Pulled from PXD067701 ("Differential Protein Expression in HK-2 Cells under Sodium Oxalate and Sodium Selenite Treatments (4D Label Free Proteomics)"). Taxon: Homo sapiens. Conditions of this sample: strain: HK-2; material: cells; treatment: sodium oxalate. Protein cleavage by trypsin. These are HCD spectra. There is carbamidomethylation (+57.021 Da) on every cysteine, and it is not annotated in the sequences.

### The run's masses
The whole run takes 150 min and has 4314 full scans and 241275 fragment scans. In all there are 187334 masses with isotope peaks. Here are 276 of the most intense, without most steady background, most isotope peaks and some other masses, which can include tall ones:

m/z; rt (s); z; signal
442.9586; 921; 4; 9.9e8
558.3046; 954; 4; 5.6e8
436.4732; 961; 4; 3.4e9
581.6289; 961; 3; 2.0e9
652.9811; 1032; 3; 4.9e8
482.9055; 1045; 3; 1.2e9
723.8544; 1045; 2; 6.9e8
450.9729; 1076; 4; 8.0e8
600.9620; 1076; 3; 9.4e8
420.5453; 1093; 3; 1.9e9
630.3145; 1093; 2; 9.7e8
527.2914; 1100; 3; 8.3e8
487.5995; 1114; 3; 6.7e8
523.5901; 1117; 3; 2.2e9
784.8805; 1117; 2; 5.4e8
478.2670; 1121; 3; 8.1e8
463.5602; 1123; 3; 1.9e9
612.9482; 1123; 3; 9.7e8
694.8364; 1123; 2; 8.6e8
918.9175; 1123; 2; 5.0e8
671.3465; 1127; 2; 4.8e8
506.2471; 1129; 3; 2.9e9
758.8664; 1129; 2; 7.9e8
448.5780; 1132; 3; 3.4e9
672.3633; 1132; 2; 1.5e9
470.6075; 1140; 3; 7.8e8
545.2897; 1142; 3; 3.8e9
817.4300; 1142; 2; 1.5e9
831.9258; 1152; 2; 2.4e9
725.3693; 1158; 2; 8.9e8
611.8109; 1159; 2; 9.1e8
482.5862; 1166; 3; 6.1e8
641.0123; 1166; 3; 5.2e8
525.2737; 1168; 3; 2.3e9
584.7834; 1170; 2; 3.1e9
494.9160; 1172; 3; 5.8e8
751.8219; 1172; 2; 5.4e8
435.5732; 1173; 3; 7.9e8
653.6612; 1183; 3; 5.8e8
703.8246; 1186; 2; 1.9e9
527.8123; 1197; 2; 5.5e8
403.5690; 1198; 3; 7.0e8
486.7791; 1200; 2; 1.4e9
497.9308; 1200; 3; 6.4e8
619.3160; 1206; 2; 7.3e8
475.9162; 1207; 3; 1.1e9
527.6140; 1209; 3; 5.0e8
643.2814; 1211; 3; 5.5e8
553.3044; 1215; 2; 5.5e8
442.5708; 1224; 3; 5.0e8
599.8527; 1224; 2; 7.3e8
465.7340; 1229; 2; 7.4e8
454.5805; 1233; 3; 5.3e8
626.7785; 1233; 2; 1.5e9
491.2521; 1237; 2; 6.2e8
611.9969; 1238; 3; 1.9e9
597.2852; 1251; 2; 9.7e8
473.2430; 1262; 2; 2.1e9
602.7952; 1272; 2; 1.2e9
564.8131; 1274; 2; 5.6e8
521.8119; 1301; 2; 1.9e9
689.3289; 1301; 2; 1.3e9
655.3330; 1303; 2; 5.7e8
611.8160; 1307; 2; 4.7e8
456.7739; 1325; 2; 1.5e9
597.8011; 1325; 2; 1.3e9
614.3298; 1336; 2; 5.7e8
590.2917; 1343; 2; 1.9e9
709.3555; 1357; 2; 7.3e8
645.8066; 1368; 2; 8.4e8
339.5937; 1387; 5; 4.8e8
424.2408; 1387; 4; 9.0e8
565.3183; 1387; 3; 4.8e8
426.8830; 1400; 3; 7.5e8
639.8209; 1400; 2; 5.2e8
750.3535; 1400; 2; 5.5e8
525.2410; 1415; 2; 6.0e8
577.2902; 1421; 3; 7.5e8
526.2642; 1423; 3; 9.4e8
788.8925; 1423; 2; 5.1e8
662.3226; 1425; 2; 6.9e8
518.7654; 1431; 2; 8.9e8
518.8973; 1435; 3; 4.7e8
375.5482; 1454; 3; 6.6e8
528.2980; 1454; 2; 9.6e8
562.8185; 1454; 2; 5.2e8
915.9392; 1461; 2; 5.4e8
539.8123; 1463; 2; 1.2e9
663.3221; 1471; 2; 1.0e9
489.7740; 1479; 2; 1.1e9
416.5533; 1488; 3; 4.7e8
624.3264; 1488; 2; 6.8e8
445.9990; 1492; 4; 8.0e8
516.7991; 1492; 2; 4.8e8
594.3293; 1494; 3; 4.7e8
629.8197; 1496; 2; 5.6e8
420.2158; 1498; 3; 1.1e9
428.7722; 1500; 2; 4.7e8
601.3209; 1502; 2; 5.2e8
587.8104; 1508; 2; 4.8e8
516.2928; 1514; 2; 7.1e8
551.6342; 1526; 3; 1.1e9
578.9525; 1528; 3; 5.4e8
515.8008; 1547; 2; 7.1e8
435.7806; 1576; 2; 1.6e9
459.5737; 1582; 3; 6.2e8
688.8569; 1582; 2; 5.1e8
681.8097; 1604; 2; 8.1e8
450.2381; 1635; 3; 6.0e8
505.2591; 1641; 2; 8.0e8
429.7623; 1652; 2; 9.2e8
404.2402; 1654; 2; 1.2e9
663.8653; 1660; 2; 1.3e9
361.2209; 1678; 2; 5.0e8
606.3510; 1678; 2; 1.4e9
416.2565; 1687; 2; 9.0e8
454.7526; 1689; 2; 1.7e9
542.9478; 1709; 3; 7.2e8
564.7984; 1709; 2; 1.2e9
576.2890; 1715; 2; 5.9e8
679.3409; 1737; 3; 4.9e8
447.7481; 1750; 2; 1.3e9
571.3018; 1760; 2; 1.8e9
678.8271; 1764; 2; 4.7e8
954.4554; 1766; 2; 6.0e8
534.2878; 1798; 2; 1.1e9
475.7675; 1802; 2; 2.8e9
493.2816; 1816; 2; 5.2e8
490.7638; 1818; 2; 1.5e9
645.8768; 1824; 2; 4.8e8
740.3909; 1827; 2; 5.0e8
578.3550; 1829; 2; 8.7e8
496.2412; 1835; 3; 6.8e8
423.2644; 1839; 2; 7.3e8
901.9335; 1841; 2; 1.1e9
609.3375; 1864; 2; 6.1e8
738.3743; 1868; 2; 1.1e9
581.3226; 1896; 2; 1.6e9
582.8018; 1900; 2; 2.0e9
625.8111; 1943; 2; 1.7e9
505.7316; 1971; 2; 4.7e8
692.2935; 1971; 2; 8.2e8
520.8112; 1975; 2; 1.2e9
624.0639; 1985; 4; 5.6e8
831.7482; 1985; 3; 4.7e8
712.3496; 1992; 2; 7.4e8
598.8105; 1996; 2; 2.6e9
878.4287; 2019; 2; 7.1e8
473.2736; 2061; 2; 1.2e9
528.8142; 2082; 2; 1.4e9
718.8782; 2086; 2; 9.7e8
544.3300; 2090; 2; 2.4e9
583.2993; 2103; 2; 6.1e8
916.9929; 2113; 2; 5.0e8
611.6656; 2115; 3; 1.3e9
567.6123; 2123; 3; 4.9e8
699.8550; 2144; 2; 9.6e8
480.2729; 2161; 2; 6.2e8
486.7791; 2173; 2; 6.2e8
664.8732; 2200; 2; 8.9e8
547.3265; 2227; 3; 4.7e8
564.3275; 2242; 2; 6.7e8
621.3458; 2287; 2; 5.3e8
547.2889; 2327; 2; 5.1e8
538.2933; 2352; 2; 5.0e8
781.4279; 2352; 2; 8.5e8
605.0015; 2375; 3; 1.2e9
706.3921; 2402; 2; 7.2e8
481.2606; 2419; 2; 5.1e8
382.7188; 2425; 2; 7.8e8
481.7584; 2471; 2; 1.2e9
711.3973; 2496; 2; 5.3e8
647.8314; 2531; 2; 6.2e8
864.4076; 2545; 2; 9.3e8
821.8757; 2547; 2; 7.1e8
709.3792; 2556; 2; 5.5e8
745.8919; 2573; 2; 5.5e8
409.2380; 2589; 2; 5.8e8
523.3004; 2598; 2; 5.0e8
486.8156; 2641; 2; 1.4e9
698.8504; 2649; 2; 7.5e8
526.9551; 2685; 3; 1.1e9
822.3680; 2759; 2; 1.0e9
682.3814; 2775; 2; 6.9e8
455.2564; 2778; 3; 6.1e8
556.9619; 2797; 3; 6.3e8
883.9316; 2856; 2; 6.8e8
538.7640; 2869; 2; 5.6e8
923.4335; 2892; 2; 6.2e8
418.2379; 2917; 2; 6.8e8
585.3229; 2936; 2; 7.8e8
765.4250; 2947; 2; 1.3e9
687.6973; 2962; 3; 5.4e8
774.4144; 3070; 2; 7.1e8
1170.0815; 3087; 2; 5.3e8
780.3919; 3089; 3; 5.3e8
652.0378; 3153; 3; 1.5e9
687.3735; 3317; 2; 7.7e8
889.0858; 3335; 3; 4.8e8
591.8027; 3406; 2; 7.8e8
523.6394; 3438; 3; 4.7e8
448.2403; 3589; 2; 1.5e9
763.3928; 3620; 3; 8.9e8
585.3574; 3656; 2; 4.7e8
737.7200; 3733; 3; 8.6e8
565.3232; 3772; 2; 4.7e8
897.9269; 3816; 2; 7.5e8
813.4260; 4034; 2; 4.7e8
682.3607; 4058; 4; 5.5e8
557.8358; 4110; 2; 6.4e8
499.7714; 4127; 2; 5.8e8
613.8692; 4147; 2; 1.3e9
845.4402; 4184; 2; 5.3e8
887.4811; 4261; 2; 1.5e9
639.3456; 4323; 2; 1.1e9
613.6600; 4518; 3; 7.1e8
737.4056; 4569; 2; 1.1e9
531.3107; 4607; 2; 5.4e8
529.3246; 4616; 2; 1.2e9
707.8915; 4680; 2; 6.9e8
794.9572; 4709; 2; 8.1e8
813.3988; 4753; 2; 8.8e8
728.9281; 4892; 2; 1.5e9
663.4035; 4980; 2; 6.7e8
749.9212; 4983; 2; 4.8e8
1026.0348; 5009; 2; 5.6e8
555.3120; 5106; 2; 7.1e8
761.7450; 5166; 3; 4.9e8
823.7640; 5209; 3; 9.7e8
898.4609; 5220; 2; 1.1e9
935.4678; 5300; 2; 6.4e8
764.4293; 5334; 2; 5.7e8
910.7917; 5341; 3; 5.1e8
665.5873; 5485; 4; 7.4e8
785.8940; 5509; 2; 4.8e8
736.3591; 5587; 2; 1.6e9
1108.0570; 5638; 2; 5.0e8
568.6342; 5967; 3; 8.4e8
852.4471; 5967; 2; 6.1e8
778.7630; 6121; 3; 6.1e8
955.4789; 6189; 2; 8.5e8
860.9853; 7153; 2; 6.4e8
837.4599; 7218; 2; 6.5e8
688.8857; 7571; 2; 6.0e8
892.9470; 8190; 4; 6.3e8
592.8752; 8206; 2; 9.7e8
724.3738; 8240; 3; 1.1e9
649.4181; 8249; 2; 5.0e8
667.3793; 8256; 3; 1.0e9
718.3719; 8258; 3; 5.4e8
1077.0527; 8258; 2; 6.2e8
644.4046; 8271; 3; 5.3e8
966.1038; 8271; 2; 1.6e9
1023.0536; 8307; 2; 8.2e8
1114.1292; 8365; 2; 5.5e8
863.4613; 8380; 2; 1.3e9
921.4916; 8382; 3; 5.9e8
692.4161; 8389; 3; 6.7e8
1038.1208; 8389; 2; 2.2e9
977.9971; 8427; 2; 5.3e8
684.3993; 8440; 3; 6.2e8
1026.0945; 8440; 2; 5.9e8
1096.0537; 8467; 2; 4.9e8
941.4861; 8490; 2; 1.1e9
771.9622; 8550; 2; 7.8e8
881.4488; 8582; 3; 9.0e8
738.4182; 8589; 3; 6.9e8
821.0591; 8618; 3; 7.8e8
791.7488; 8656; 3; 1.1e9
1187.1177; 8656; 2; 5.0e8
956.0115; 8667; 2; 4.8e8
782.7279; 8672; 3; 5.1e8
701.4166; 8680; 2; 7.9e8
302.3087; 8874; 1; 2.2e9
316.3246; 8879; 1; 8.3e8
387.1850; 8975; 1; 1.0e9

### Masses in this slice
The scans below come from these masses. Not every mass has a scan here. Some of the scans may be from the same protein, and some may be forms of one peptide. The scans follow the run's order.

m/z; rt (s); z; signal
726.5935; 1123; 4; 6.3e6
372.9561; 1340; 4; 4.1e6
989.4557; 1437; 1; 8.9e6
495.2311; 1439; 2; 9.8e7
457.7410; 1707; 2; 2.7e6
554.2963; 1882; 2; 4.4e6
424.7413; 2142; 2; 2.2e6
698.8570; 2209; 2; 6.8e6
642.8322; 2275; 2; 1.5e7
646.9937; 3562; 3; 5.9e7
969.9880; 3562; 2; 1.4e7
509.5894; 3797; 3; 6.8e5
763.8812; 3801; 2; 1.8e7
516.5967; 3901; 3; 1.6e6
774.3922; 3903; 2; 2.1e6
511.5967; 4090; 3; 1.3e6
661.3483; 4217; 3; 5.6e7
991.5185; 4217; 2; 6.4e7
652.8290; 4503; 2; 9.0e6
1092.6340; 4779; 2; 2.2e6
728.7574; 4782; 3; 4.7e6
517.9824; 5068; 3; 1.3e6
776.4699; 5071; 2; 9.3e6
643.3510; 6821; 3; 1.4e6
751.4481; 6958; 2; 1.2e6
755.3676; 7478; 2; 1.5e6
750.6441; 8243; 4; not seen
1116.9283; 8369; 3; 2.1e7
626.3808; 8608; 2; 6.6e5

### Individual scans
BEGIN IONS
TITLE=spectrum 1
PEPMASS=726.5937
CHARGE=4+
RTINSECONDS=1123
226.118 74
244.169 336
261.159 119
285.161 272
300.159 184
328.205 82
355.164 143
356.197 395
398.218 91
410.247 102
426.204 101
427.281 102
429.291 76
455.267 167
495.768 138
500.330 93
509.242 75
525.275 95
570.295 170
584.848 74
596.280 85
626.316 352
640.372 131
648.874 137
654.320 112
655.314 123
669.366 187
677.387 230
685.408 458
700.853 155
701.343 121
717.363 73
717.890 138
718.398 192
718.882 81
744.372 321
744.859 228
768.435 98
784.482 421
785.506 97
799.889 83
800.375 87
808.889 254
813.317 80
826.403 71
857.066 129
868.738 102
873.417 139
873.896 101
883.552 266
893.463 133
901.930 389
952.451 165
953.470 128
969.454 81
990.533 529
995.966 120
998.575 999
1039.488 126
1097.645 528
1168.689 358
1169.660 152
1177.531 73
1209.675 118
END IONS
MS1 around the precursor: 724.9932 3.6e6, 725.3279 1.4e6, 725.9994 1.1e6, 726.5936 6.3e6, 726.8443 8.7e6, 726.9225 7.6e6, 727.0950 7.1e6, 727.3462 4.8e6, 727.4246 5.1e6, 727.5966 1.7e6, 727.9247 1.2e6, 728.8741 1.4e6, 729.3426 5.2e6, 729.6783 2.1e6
Peak annotations: 990.53 = y9, 901.93 = y17^2, 626.32 = y5, 744.37 = y14^2, 808.89 = y15^2, 300.16 = b3, 952.45 = y18^2, 700.85 = y13^2, 355.16 = internal AEPG, 873.42 = y16^2, 495.77 = y9^2, 1039.49 = y20^2, 995.97 = y19^2, 261.16 = y2, 654.32 = b7, 868.74 = y26^3, 426.20 = internal PGAEA, 525.28 = b6, 398.22 = y3, 800.38 = y15-17^2, 799.89 = y15-18^2, 826.40 = b9
Proposed peptide: VAEPGAEATSSTGEESGSEHPPAVPMHNK
Posterior probability: 90%
Close rivals: none
Likely co-fragmented peptide: VGQAVDVVGQAGKPK (2+, m/z 726.92): 244.17 = y2, 285.16 = b3, 356.20 = b4, 455.27 = b5, 570.30 = b6, 669.37 = b7, 685.41 = y7, 768.44 = b8, 784.48 = y8, 883.55 = y9, 998.58 = y10, 1097.65 = y11, 1168.69 = y12, 1209.68 = b13

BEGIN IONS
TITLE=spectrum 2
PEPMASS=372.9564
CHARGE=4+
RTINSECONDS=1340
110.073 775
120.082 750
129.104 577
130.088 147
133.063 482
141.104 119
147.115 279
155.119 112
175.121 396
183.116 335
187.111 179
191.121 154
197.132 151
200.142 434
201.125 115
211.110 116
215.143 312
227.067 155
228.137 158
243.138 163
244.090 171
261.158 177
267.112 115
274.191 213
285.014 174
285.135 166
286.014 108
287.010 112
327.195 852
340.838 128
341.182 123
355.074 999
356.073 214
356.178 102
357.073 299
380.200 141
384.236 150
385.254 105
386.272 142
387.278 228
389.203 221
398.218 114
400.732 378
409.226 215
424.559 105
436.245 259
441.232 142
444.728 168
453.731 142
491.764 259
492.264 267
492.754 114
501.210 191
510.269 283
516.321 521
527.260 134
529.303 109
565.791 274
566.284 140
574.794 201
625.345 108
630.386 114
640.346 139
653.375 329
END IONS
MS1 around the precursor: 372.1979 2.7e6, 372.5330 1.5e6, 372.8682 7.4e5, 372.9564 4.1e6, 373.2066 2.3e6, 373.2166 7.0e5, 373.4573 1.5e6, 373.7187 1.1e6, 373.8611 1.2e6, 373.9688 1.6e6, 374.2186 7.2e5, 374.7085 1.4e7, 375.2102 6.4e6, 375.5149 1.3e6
Peak annotations: 110.07 = Imm-H, 175.12 = y1, 389.20 = b6^2, 444.73 = b7-18^2, 384.24 = b3, 453.73 = b7^2, 380.20 = b6-18^2, 640.35 = b5
Proposed peptide: RNLQQHEHSALR
Posterior probability: 50%
Close rivals: none

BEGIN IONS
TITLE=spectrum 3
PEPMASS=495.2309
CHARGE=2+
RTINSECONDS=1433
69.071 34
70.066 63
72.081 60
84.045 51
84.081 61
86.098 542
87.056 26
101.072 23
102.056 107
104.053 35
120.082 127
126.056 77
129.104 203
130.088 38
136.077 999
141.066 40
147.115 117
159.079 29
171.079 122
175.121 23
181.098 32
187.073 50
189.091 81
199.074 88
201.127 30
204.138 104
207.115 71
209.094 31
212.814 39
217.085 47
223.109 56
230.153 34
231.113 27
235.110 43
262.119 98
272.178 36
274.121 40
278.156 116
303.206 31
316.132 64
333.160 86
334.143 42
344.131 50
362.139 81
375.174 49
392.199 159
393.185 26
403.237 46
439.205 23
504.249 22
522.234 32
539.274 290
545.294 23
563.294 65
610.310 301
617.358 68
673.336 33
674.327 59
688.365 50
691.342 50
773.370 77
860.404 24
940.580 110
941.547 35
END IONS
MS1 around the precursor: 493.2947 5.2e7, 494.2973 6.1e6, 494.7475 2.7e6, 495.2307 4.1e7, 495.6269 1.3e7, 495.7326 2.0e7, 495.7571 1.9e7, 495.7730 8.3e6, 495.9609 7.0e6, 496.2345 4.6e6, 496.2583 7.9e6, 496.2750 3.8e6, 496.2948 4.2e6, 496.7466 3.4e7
Peak annotations: 136.08 = Imm-Y, 610.31 = y5, 539.27 = y4, 129.10 = y1-18, 392.20 = y3, 120.08 = Imm-F, 147.12 = y1, 278.16 = y2, 102.06 = a1, 262.12 = internal FN, 199.07 = b2-18, 333.16 = internal AFN, 362.14 = b3-18, 189.09 = a2, 773.37 = y6, 207.12 = internal YA-28, 84.08 = Imm-K-17, 84.05 = Imm-E-18, 375.17 = y3-17, 217.09 = b2, 235.11 = internal YA, 130.09 = y1-17, 104.05 = Imm-M, 522.23 = y4-17, 87.06 = Imm-N, 860.40 = y7
Proposed peptide: ESYAFNMK
Posterior probability: 99%
Close rivals: none

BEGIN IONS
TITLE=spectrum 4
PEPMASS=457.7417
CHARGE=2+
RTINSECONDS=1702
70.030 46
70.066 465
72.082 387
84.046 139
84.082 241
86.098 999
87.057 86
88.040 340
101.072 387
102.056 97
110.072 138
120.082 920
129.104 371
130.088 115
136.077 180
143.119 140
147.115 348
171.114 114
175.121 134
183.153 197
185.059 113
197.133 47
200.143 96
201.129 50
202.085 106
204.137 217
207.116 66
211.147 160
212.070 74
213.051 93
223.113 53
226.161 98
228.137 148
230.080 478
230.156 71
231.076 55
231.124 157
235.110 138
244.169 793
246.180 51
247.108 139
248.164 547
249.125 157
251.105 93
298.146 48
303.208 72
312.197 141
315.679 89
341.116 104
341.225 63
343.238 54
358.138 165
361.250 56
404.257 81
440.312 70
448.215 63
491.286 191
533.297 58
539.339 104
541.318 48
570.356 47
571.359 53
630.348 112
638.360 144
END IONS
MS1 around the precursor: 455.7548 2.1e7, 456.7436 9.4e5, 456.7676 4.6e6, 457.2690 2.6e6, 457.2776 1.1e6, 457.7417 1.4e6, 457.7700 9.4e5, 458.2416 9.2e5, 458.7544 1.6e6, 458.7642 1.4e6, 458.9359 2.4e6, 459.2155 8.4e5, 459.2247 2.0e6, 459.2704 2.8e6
Peak annotations: 120.08 = Imm-F, 72.08 = Imm-V, 129.10 = y1-18, 147.12 = y1, 84.08 = Imm-K-17, 204.14 = y2, 491.29 = y5, 249.13 = a2, 638.36 = y6, 84.05 = Imm-E-18, 130.09 = y1-17, 102.06 = a1, 404.26 = y4, 303.21 = y3
Proposed peptide: EFFSTVGK
Posterior probability: 95%
Close rivals: none

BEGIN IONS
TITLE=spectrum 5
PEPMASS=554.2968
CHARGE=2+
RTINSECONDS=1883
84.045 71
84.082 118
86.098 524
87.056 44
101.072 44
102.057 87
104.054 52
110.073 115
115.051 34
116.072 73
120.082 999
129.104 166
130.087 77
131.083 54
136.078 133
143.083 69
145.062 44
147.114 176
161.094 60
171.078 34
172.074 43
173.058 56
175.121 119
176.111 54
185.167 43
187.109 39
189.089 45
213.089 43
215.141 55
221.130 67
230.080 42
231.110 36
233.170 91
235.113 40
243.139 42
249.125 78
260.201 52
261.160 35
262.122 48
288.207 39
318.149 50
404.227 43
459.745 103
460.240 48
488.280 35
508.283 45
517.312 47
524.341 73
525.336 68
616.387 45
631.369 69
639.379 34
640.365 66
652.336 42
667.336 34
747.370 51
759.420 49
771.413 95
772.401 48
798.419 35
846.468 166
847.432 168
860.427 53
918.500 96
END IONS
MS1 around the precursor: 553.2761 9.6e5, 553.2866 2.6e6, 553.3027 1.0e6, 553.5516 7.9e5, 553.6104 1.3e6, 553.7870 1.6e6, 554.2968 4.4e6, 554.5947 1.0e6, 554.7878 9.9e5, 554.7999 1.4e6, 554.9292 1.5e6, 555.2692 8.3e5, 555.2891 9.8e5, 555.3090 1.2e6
Peak annotations: 120.08 = Imm-F, 86.10 = Imm-L/I, 147.11 = y1, 129.10 = y1-18, 846.47 = y7, 84.08 = Imm-K-17, 102.06 = Imm-E, 130.09 = y1-17, 84.05 = Imm-E-18, 631.37 = y5, 260.20 = y2, 759.42 = y6, 262.12 = b3, 87.06 = a2, 101.07 = Imm-Q, 115.05 = b2
Proposed peptide: GGFSQEELLK
Posterior probability: 85%
Close rivals: none

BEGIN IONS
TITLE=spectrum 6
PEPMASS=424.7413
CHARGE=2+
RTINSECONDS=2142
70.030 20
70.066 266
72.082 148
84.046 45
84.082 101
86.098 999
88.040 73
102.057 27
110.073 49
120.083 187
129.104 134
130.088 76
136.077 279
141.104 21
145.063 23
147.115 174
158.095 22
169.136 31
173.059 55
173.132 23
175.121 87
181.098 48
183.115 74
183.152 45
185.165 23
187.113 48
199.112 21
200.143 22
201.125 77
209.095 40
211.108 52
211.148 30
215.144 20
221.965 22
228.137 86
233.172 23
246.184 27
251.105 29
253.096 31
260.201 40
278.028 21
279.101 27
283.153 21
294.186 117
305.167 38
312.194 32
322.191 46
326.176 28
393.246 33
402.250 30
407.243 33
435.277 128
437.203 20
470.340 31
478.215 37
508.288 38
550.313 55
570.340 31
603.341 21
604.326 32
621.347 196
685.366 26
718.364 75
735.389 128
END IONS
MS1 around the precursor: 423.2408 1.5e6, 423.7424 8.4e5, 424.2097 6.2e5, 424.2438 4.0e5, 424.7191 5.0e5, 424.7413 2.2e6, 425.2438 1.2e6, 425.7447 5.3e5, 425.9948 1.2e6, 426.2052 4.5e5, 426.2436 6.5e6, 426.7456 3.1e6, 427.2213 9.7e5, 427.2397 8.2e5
Peak annotations: 86.10 = Imm-L/I, 621.35 = y5, 120.08 = Imm-F, 735.39 = y6, 435.28 = y3, 175.12 = y1, 228.14 = b2, 718.36 = y6-17, 88.04 = Imm-D, 211.11 = b2-17, 322.19 = y2, 305.17 = y2-17, 200.14 = a2, 158.10 = y1-17
Proposed peptide: LNADLFR
Posterior probability: 98%
Close rivals: none

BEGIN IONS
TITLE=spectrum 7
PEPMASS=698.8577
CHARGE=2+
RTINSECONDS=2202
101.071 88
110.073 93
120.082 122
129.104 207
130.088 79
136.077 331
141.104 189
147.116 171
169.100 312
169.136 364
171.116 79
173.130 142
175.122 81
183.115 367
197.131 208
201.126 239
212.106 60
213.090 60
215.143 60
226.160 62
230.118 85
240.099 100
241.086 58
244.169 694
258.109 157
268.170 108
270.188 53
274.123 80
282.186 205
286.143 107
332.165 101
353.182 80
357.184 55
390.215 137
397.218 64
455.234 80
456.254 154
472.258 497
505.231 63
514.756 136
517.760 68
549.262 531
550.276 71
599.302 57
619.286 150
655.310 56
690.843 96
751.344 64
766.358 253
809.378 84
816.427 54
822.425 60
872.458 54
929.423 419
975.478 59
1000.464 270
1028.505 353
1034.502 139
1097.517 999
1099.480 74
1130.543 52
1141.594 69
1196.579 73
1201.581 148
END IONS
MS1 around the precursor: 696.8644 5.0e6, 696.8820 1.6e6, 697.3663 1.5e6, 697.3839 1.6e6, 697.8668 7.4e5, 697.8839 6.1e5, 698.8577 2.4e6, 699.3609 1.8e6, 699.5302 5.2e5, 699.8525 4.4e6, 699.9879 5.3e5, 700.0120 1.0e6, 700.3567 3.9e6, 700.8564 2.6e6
Peak annotations: 1097.52 = y9, 549.26 = y9^2, 929.42 = y7, 183.12 = b2-18, 169.14 = internal VP-28, 136.08 = Imm-Y, 169.10 = internal PA, 1000.46 = y8, 766.36 = y6, 201.13 = b2, 197.13 = internal VP, 282.19 = b3-18, 141.10 = internal PA-28, 619.29 = y5, 173.13 = a2, 390.22 = y3, 120.08 = Imm-F, 268.17 = internal VPA, 332.17 = internal PAY, 101.07 = Imm-Q, 175.12 = y1, 1196.58 = y10
Proposed peptide: VTVPAYFNDSQR
Posterior probability: 99%
Close rivals: none

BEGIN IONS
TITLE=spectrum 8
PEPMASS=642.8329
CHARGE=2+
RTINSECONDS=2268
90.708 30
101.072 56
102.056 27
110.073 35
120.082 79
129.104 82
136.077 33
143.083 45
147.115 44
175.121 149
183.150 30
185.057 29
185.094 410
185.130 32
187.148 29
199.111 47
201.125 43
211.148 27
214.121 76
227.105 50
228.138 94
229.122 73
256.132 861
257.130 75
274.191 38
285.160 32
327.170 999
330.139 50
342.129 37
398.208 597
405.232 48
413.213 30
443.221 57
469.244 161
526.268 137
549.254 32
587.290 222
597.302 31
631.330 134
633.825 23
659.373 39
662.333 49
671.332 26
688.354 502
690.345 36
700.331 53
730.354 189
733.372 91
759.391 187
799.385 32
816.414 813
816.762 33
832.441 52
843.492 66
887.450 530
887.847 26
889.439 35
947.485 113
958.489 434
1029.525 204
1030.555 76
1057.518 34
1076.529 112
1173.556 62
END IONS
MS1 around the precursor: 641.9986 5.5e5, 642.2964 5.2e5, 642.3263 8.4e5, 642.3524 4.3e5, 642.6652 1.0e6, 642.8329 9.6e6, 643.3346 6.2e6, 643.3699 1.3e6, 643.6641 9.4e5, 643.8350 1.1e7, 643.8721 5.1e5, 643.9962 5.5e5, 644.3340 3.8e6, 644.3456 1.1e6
Peak annotations: 327.17 = b4, 256.13 = b3, 816.41 = y8, 398.21 = b5, 887.45 = y9, 688.35 = y6, 958.49 = y10, 185.09 = b2, 1029.53 = y11, 759.39 = y7, 469.24 = b6, 175.12 = y1, 526.27 = b7, 631.33 = y5, 228.14 = a3, 733.37 = b10-18, 214.12 = internal AAA, 227.11 = internal PE, 405.23 = y3, 199.11 = internal PE-28, 143.08 = internal AA, 274.19 = y2, 799.39 = y8-17, 285.16 = internal AAAA, 597.30 = b8, 102.06 = Imm-E, 671.33 = y6-17, 633.83 = precursor-18^2
Proposed peptide: (ac)-AAAAAAGAGPEMVR
Posterior probability: 99%
Close rivals: none

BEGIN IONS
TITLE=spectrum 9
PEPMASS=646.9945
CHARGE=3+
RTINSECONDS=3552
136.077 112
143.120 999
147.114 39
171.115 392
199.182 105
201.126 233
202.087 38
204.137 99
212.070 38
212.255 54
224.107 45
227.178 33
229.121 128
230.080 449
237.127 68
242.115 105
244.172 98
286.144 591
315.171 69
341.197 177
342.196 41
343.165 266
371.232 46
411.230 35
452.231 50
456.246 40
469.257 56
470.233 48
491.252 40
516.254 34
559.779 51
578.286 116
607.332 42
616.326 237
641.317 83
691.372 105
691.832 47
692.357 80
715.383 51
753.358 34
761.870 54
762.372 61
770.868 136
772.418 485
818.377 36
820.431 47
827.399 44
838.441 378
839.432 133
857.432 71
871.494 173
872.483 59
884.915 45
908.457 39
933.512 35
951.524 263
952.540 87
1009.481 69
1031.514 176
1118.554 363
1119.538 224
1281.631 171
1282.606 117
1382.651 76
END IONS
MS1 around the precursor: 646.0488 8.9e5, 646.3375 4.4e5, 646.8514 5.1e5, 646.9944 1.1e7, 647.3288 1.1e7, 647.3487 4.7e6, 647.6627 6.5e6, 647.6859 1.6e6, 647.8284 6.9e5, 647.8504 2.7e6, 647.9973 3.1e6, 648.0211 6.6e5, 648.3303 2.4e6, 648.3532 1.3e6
Peak annotations: 143.12 = a2, 286.14 = b3, 772.42 = y7, 171.12 = b2, 1118.55 = y10, 616.33 = y5, 201.13 = internal ID-28, 341.20 = y3, 1031.51 = y9, 871.49 = y8, 1281.63 = y11, 770.87 = y14^2, 229.12 = internal ID, 136.08 = Imm-Y, 204.14 = y2, 641.32 = y11^2, 1382.65 = y12, 762.37 = y14-17^2, 469.26 = y4, 761.87 = y14-18^2, 559.78 = y10^2, 715.38 = y6, 452.23 = y4-17, 691.83 = y12^2, 884.92 = y16^2, 827.40 = y15^2, 456.25 = b5, 147.11 = y1, 908.46 = b9, 516.25 = y9^2
Proposed peptide: GIDLGTTYSCVGVFQHGK
Posterior probability: 99%
Close rivals: none

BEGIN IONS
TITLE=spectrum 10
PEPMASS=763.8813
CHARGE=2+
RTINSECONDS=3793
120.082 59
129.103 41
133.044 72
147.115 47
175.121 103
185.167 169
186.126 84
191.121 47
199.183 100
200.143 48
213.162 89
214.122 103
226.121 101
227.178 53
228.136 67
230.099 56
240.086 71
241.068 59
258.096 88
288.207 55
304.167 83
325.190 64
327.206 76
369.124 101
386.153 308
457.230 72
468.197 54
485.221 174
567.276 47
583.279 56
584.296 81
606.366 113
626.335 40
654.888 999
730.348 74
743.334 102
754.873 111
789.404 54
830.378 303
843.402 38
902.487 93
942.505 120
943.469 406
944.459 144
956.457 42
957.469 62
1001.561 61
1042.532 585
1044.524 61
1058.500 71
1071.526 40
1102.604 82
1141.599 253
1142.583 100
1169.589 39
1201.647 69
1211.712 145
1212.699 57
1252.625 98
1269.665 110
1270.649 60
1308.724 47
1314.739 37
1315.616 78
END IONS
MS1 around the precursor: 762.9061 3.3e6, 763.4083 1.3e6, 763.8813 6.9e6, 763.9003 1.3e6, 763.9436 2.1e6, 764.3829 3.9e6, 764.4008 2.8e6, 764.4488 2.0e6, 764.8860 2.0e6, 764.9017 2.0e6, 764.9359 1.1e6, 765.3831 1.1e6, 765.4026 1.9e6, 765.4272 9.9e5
Peak annotations: 1042.53 = y8, 943.47 = y7, 386.15 = b3, 830.38 = y6, 1141.60 = y9, 485.22 = b4, 185.17 = internal VI-28, 754.87 = precursor-18^2, 1269.67 = y10, 175.12 = y1, 743.33 = y5, 226.12 = internal PQ, 369.12 = b3-17, 1252.63 = y10-17, 213.16 = internal VI, 258.10 = b2, 304.17 = y2, 584.30 = b5, 327.21 = internal QVV, 133.04 = a1, 457.23 = a4, 240.09 = b2-18, 228.14 = internal QV, 325.19 = internal PQV, 120.08 = Imm-F, 230.10 = a2, 468.20 = b4-17, 200.14 = internal QV-28, 567.28 = b5-17, 626.34 = y10-18^2
Proposed peptide: CPQVVISFYEER
Posterior probability: 99%
Close rivals: none

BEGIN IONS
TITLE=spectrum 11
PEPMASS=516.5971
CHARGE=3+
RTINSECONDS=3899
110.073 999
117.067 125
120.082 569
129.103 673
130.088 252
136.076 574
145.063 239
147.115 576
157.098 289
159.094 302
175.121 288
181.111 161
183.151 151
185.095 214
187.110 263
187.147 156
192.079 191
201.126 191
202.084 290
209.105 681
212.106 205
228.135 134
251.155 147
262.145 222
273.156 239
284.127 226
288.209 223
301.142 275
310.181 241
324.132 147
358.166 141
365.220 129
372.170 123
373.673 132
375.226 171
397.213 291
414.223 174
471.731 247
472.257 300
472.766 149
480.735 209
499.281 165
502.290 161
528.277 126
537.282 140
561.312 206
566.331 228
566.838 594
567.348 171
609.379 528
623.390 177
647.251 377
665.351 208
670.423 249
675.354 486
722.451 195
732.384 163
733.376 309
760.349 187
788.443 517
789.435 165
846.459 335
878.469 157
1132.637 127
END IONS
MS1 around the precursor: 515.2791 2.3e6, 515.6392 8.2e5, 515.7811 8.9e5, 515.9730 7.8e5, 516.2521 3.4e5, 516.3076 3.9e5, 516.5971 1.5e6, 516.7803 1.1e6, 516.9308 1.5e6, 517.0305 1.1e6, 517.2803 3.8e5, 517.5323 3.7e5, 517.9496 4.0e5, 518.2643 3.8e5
Peak annotations: 129.10 = y1-18, 147.12 = y1, 788.44 = y6, 675.35 = y5, 647.25 = b5, 159.09 = Imm-W, 130.09 = y1-17, 262.15 = y2, 561.31 = y4, 760.35 = b6, 375.23 = y3, 324.13 = b5^2
Proposed peptide: DKCNEIINWLDK
Posterior probability: 99%
Close rivals: none

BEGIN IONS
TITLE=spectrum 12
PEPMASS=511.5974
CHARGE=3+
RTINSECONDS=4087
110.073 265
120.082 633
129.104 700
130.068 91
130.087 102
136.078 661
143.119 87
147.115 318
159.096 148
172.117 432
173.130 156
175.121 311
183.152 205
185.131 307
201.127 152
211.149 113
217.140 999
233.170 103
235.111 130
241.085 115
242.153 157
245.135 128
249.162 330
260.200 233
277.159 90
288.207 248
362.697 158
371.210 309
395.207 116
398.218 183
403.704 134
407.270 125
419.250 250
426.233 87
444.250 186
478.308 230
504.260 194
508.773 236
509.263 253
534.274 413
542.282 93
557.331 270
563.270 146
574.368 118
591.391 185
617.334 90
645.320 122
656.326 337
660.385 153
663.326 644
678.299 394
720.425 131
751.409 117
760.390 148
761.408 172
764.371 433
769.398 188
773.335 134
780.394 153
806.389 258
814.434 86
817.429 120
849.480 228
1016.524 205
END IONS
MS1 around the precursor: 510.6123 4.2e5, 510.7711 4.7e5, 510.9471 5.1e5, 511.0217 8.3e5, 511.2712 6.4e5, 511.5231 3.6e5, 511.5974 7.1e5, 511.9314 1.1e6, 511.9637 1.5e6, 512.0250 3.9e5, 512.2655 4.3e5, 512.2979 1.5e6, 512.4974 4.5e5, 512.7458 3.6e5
Peak annotations: 663.33 = y5, 120.08 = Imm-F, 764.37 = y6, 534.27 = y4, 656.33 = b6, 175.12 = y1, 110.07 = Imm-H, 419.25 = y3, 288.21 = y2, 769.40 = b7, 645.32 = y5-18, 751.41 = b7-18, 395.21 = b4, 542.28 = b5
Proposed peptide: GSLHFNITEDMLR
Posterior probability: 99%
Close rivals: none

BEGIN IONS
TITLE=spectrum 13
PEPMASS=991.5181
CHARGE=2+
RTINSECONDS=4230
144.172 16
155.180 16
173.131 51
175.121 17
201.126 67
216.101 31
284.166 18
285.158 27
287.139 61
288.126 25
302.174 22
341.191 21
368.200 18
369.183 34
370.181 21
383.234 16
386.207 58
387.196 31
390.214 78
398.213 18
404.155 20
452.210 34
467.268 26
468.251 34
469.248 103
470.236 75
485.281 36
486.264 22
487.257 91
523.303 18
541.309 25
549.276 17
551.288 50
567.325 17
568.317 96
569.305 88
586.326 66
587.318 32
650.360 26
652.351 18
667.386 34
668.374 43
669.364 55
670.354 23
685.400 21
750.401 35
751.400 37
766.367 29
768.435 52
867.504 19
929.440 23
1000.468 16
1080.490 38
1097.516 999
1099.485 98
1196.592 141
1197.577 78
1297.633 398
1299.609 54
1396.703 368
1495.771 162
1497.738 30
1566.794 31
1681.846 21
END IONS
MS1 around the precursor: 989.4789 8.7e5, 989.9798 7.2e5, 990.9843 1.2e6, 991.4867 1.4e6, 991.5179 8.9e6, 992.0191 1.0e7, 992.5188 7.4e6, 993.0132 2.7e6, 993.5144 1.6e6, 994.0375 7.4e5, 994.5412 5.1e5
Against scan 7, this peptide measures about 585.32 Da heavier. The peaks in common include that scan's y1, y3, y8, y9 and y10.
Peak annotations: 1097.52 = y9, 1297.63 = y11, 1396.70 = y12, 1495.77 = y13, 1196.59 = y10, 469.25 = b5-18, 568.32 = b6-18, 487.26 = b5, 569.31 = b6-17, 390.21 = y3, 201.13 = b2, 586.33 = b6, 287.14 = internal TNA, 386.21 = internal VTNA, 768.44 = b8-18, 173.13 = a2, 668.37 = b7-17, 1080.49 = y9-17, 667.39 = b7-18, 216.10 = internal TN, 285.16 = internal NAV, 302.17 = b3, 685.40 = b7, 867.50 = b9-18, 284.17 = b3-18, 175.12 = y1, 1000.47 = y8
Proposed peptide: TVTNAVVTVPAYFNDSQR
Posterior probability: 99%
Close rivals: none

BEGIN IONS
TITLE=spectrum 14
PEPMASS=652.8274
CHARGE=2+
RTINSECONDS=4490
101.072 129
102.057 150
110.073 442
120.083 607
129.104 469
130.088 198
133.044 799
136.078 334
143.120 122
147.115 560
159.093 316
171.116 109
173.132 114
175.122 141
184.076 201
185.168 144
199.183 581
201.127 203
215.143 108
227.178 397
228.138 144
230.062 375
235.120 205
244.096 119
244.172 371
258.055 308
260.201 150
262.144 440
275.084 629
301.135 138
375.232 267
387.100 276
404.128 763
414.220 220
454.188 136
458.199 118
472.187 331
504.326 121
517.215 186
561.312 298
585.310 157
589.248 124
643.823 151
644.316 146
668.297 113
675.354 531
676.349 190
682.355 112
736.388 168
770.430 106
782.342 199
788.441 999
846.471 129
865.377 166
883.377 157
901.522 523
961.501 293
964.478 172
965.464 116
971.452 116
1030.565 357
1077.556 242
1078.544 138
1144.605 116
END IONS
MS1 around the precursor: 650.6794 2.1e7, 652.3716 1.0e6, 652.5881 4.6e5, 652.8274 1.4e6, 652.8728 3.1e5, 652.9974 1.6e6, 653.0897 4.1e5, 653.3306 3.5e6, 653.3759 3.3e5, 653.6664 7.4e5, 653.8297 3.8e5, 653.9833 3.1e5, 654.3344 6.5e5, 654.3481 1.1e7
Compared with scan 11, the neutral mass is about 243.13 Da lighter. The peaks in common include that scan's y1, y2, y3, y4, y5 and y6. Shifted by that mass: scan 11's b5 to 404.13 (b3 here), b6 to 517.22 (b4 here).
Peak annotations: 788.44 = y6, 133.04 = a1, 404.13 = b3, 275.08 = b2, 199.18 = internal II-28, 147.12 = y1, 675.35 = y5, 901.52 = y7, 129.10 = y1-18, 262.14 = y2, 227.18 = internal II, 1030.57 = y8, 159.09 = Imm-W, 258.06 = b2-17, 561.31 = y4, 387.10 = b3-17, 375.23 = y3, 414.22 = internal INW, 130.09 = y1-17, 517.22 = b4, 643.82 = precursor-18^2, 102.06 = Imm-E, 644.32 = precursor-17^2, 228.14 = internal IN, 301.14 = internal NW, 244.10 = internal NE, 1144.61 = y9, 770.43 = y6-18
Proposed peptide: CNEIINWLDK
Posterior probability: 99%
Close rivals: none

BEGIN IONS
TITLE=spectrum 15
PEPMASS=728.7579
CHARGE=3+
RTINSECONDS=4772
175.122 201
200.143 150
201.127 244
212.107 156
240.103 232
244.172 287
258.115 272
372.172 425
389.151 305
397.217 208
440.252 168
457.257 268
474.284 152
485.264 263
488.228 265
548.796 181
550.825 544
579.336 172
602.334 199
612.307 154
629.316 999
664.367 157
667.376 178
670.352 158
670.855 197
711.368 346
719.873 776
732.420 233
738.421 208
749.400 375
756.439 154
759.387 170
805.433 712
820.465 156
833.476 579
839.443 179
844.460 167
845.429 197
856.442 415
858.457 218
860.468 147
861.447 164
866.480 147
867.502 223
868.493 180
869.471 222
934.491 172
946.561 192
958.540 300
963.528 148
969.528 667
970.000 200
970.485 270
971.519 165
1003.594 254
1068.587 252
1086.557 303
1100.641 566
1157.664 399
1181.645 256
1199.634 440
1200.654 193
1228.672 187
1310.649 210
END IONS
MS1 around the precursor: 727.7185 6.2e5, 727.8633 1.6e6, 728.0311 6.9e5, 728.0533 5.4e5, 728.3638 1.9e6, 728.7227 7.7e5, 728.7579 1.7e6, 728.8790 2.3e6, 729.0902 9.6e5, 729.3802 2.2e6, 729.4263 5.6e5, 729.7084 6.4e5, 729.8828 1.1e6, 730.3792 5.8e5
Peak annotations: 833.48 = y8, 1100.64 = y11, 550.83 = y11^2, 1157.66 = y12, 1181.65 = b14, 1003.59 = y10, 201.13 = b2, 732.42 = y7, 738.42 = b9-18, 946.56 = y9, 1228.67 = y13, 667.38 = b8-18, 579.34 = y12^2, 440.25 = b5-18, 212.11 = internal GPG, 756.44 = b9
Proposed peptide: LSGTVGVAAVTAGPGLTNTVTAVK
Posterior probability: 90%
Close rivals: none
Likely co-fragmented peptide: DICVIQVPPEMR (2+, m/z 728.88): 175.12 = y1, 389.15 = b3, 629.32 = y5, 856.44 = y7, 969.53 = y8

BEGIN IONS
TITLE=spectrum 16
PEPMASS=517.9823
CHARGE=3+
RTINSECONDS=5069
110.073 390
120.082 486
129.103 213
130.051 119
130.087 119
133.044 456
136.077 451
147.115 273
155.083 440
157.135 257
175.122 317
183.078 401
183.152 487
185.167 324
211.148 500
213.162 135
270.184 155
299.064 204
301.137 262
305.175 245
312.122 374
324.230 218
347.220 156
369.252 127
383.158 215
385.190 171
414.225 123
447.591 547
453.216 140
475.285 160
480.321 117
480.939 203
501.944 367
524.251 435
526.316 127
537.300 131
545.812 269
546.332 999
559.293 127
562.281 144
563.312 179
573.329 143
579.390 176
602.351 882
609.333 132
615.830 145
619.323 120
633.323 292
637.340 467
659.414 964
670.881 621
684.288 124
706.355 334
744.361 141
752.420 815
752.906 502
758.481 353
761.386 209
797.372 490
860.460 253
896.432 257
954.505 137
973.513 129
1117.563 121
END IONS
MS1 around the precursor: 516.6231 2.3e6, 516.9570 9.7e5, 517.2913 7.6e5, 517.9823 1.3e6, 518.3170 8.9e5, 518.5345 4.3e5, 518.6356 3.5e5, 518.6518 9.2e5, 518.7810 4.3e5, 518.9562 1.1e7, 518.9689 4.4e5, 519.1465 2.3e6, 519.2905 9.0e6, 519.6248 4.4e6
Peak annotations: 185.17 = a2, 633.32 = y6, 147.12 = y1, 860.46 = y8, 129.10 = y1-18, 761.39 = y7, 579.39 = b6, 270.18 = b3, 562.28 = y5, 744.36 = y7-17, 213.16 = b2, 369.25 = b4, 130.09 = y1-17
Proposed peptide: VLGVPIIVQASQAEK
Posterior probability: 90%
Close rivals: none
Likely co-fragmented peptide: SLHDALCVLAQTVK (3+, m/z 518.96): 453.22 = b4, 524.25 = b5, 546.33 = y5, 637.34 = b6, 659.41 = y6, 758.48 = y7, 797.37 = b7, 896.43 = b8

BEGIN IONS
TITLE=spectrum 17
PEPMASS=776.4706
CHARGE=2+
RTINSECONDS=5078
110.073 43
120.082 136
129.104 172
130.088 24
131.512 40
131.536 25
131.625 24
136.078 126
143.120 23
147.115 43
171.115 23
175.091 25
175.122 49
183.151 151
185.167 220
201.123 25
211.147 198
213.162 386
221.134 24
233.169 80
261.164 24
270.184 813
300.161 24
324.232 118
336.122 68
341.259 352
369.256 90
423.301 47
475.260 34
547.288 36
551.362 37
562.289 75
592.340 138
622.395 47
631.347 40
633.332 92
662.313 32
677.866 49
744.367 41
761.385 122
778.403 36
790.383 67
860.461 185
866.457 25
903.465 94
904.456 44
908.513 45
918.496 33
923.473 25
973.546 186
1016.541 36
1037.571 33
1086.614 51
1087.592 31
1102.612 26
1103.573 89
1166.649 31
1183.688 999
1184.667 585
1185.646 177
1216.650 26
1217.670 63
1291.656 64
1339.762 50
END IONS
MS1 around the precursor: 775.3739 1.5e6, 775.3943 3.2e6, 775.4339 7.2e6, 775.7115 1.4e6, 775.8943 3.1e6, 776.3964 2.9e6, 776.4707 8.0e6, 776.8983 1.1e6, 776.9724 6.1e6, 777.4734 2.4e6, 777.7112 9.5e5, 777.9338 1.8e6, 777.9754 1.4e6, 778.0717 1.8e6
Same neutral mass as scan 16, in a different charge state and at about the same time. The peaks in common include scan 16's b2, b3, b4, y1, y5, y6, y7 and y8.
Peak annotations: 1183.69 = y11, 270.18 = b3, 213.16 = b2, 341.26 = a4, 185.17 = a2, 211.15 = internal PI, 973.55 = y9, 860.46 = y8, 129.10 = y1-18, 183.15 = internal PI-28, 592.34 = y11^2, 761.39 = y7, 324.23 = internal PII, 633.33 = y6, 369.26 = b4, 562.29 = y5, 1086.61 = y10, 1339.76 = y13, 423.30 = internal VPII, 147.12 = y1, 744.37 = y7-17, 551.36 = internal PIIVQ, 475.26 = y4, 1166.65 = y11-17, 130.09 = y1-17, 143.12 = internal LG-28, 171.12 = internal LG
Proposed peptide: VLGVPIIVQASQAEK
Posterior probability: 99%
Close rivals: none

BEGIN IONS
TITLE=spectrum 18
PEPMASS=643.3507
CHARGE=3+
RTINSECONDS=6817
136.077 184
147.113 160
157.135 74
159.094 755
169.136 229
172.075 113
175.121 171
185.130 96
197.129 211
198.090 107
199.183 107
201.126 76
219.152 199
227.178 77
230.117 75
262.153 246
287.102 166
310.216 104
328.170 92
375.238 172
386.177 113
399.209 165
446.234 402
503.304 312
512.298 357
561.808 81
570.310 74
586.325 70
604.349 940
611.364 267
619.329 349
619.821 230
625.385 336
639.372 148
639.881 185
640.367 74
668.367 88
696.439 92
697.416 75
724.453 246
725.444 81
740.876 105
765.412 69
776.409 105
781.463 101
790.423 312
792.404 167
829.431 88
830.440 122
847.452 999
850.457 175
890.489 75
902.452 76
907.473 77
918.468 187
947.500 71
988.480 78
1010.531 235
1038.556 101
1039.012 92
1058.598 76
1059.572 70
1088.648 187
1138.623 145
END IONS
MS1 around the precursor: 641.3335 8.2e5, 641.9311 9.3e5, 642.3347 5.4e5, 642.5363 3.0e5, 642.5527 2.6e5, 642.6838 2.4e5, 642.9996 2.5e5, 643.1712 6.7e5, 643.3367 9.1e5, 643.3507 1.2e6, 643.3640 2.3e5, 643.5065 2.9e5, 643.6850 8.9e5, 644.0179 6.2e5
Peak annotations: 847.45 = y7, 604.35 = y5, 159.09 = Imm-W, 512.30 = b5, 625.39 = b6, 503.30 = y4, 790.42 = y6, 611.36 = internal PVMALV, 724.45 = b7, 262.15 = y2, 1010.53 = b10, 169.14 = internal PV-28, 197.13 = internal PV, 850.46 = y16-18^2, 375.24 = y3, 175.12 = y1, 287.10 = internal GND, 399.21 = internal PVMA, 1138.62 = b12, 830.44 = y7-17, 172.08 = internal GN, 310.22 = b3, 781.46 = b8, 185.13 = internal AL, 328.17 = internal PVM, 829.43 = y7-18, 201.13 = internal IS, 230.12 = internal TQ, 157.14 = internal AL-28, 586.33 = y5-18
Proposed peptide: IPVMALVGNDAGWTQISR
Posterior probability: 99%
Close rivals: none

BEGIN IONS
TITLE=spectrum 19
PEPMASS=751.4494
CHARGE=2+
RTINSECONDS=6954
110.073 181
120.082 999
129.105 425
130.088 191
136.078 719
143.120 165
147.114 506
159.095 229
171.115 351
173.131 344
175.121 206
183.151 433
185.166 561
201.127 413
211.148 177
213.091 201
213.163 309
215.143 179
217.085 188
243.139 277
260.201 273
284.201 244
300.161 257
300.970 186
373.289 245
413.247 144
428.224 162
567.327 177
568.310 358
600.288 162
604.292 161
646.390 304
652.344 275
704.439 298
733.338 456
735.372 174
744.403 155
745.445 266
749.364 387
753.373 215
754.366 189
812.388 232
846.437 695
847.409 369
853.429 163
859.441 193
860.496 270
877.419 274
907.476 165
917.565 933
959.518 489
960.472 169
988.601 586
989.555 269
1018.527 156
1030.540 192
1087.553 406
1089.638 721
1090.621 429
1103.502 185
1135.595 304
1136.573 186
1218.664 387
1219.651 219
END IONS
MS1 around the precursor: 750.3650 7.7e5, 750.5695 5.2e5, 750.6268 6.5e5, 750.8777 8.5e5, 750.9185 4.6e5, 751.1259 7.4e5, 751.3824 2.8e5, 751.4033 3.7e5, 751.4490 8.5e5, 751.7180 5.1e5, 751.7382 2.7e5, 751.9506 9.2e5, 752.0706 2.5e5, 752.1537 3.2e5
Peak annotations: 917.57 = y9, 1089.64 = y11, 988.60 = y10, 147.11 = y1, 129.11 = y1-18, 171.12 = b2, 704.44 = y6, 260.20 = y2, 300.16 = internal GIE, 373.29 = y3, 284.20 = b3, 1030.54 = b11, 130.09 = y1-17, 567.33 = b6-18, 143.12 = a2, 413.25 = b4
Proposed peptide: LGIETAGGVMTVLIK
Posterior probability: 99%
Close rivals: none

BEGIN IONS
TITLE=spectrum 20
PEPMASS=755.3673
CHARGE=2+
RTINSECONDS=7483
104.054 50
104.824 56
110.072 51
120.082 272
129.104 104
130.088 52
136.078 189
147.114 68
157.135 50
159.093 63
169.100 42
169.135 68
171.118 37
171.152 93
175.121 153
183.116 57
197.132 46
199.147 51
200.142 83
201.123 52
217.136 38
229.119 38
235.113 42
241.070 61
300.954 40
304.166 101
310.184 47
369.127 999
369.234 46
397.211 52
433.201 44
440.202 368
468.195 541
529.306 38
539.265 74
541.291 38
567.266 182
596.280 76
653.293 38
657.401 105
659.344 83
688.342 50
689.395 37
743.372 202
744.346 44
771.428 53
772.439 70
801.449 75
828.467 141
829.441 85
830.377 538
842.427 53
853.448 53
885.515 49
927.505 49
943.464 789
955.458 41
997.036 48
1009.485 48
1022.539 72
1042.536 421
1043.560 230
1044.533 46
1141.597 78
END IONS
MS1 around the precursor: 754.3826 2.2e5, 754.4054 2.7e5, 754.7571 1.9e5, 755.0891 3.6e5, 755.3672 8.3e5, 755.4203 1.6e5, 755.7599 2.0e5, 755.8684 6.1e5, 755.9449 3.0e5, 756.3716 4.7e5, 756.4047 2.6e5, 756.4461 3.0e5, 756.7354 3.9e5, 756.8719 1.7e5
Against scan 10, the neutral mass is about 17.03 Da lighter. Recurring here: that scan's y1, y2, y6, y7, y8 and y9. Moved by the same mass: scan 10's b3 to 369.13, b4 to 468.20, b5 to 567.27.
Peak annotations: 369.13 = b3, 943.46 = y7, 468.20 = b4, 830.38 = y6, 1042.54 = y8, 440.20 = a4, 120.08 = Imm-F, 136.08 = Imm-Y, 567.27 = b5, 175.12 = y1, 304.17 = y2, 171.15 = internal VV-28, 1141.60 = y9, 596.28 = y4, 199.15 = internal VV
Proposed peptide: CPQ(-nh3)VVISFYEER
Posterior probability: 70%
Close rivals: none

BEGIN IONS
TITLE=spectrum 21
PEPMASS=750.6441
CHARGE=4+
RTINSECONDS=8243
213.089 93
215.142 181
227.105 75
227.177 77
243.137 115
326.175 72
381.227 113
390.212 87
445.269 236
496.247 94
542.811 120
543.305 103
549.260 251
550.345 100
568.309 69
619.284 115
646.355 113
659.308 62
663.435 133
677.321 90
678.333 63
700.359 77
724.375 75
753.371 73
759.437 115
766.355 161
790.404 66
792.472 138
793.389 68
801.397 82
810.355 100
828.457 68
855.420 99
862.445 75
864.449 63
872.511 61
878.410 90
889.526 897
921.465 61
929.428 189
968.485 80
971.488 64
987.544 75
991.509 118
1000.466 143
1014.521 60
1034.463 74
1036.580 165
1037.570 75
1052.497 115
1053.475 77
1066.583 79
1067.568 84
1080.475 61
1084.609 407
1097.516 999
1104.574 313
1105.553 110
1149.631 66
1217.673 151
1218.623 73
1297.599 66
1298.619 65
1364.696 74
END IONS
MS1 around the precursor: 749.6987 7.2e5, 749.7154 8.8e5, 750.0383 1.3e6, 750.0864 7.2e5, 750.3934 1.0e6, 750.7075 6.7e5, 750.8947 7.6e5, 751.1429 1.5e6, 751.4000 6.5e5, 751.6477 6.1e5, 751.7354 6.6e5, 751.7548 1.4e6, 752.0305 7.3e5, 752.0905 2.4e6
Peak annotations: 1097.52 = y9, 549.26 = y9^2, 929.43 = y7, 215.14 = a2, 766.36 = y6, 1000.47 = y8, 991.51 = y18^2, 619.28 = y5, 243.14 = b2, 1105.55 = y20^2, 496.25 = b5-18, 677.32 = b6, 390.21 = y3, 1218.62 = b11, 1297.60 = y11, 790.40 = b7, 659.31 = b6-18, 1080.48 = y9-17
Proposed peptide: EIAEAYLGK(carb)TVTNAVVTVPAYFNDSQR
Posterior probability: 40%
Close rivals: none

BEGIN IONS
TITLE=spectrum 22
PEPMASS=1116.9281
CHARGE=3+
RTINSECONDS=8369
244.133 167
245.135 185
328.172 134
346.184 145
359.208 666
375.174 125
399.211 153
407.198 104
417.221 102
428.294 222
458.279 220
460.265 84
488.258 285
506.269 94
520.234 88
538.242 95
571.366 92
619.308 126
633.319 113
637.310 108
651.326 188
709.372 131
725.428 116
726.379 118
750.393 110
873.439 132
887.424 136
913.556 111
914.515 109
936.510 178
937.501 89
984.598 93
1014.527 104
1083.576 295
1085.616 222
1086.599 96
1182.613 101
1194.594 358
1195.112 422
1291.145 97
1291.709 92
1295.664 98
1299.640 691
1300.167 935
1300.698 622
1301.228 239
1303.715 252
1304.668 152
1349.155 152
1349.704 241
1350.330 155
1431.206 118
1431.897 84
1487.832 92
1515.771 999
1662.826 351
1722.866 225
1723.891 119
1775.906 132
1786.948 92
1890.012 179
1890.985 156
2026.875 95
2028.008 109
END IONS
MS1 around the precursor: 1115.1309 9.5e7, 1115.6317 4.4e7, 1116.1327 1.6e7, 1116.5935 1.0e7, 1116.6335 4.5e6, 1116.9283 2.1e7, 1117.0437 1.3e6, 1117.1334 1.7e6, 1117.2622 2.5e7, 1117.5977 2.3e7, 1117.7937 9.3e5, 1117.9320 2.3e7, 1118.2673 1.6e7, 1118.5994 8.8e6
Peak annotations: 1515.77 = y14, 1300.17 = y23^2, 359.21 = y3, 1195.11 = y21^2, 488.26 = b5, 1303.72 = y12, 1349.70 = y24^2, 458.28 = y4, 651.33 = b6, 245.14 = b2, 244.13 = internal TAA, 1890.99 = y17, 399.21 = b4-18, 346.18 = b3, 328.17 = b3-18, 709.37 = internal PLPTYH, 633.32 = b6-18, 913.56 = y8, 750.39 = b7, 2028.01 = y18, 1014.53 = y18^2, 407.20 = internal TAAY, 417.22 = b4, 984.60 = y9, 571.37 = y5, 460.27 = a5
Proposed peptide: MITAAYVPLPTYHN(deam)LFPDSMTATQLLVPSR
Posterior probability: 85%
Close rivals: none

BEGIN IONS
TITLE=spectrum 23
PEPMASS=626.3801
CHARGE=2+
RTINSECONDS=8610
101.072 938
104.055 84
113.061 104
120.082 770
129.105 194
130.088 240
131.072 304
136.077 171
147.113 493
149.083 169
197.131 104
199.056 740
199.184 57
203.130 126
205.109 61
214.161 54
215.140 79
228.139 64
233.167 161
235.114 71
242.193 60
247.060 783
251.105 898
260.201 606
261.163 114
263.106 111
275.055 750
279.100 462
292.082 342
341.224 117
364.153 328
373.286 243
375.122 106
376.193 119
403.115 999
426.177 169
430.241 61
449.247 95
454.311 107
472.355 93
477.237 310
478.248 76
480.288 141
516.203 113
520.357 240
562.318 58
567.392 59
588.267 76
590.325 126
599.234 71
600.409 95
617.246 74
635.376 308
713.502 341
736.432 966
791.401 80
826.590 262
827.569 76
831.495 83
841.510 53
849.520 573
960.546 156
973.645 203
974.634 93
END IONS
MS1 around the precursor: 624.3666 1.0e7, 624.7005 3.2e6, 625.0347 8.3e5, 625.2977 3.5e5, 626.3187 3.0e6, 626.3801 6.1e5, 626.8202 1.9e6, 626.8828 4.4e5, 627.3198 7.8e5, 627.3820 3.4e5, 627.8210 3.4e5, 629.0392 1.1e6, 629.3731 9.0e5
Peak annotations: 101.07 = Imm-Q, 251.11 = a2, 120.08 = Imm-F, 260.20 = y2, 147.11 = y1, 279.10 = b2, 713.50 = y6, 826.59 = y7, 373.29 = y3, 130.09 = y1-17, 973.65 = y8, 129.11 = y1-18, 136.08 = Imm-Y, 426.18 = b3, 341.22 = internal LQV, 454.31 = internal LLQV, 600.41 = y5, 472.36 = y4
Proposed peptide: DYFLLQVLLK
Posterior probability: 99%
Close rivals: none

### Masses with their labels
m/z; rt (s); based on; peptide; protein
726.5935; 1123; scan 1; VAEPGAEATSSTGEESGSEHPPAVPMHNK; RRP1B
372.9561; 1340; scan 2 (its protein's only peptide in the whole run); RNLQQHEHSALR (uncertain); TRAF5, if the peptide is right (rests on one peptide)
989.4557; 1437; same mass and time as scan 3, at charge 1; ESYAFNMK; HSPA8 (or a close relative)
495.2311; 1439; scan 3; ESYAFNMK; HSPA8 (or a close relative)
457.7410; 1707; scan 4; EFFSTVGK; RBM39
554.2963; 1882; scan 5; GGFSQEELLK; RRP1B
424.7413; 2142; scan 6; LNADLFR; HSPA8 (or a close relative)
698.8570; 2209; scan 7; VTVPAYFNDSQR; HSPA8
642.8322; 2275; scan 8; (ac)-AAAAAAGAGPEMVR; MAPK1
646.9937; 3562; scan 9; GIDLGTTYSCVGVFQHGK; HSPA8 (or a close relative)
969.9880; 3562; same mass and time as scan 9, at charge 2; GIDLGTTYSCVGVFQHGK; HSPA8 (or a close relative)
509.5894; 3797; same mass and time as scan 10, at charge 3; CPQVVISFYEER; CBX1
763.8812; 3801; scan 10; CPQVVISFYEER; CBX1
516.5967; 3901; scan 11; DKCNEIINWLDK; HSPA8
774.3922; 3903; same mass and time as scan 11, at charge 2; DKCNEIINWLDK; HSPA8
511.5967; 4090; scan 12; GSLHFNITEDMLR; RBM39 (or a close relative)
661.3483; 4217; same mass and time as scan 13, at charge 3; TVTNAVVTVPAYFNDSQR; HSPA8
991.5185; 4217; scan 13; TVTNAVVTVPAYFNDSQR; HSPA8
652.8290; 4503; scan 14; CNEIINWLDK; HSPA8
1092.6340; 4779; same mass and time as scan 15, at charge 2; LSGTVGVAAVTAGPGLTNTVTAVK; ILVBL
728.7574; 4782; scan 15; LSGTVGVAAVTAGPGLTNTVTAVK; ILVBL
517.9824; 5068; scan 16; VLGVPIIVQASQAEK; RBM39
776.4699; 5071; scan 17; VLGVPIIVQASQAEK; RBM39
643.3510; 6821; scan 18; IPVMALVGNDAGWTQISR; ILVBL
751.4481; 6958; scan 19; LGIETAGGVMTVLIK; HSPA8
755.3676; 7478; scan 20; CPQ(-nh3)VVISFYEER (uncertain); CBX1, if the peptide is right
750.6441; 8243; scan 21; EIAEAYLGK(carb)TVTNAVVTVPAYFNDSQR (only a guess); HSPA8, if the peptide is right
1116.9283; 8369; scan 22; MITAAYVPLPTYHN(deam)LFPDSMTATQLLVPSR; RBM39
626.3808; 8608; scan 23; DYFLLQVLLK; SAE1

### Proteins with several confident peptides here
- Scans 1 and 5: 2 peptides of Ribosomal RNA processing protein 1 homolog B (RRP1B, Q14684). These scans cover residues 44-53 and 443-471 of its 758 residues.
- Scans 3, 6, 7, 9, 11, 13, 14 and 19: 8 peptides of Heat shock cognate 71 kDa protein (HSPA8, P11142). These scans cover residues 8-25, 138-155, 305-311, 401-415, 543-550 and 572-583 of its 646 residues. 3 of the peptides could also come from a close relative. Scan 21 may belong here too.
- Scans 4, 12, 16, 17 and 22: 4 peptides of RNA-binding protein 39 (RBM39, Q14498). These scans cover residues 171-178, 218-232, 255-267 and 500-529 of its 530 residues. 1 of the peptides could also come from a close relative.
- Scans 15 and 18: 2 peptides of 2-hydroxyacyl-CoA lyase 2 (ILVBL, A1L0T0). These scans cover residues 111-134 and 539-556 of its 632 residues.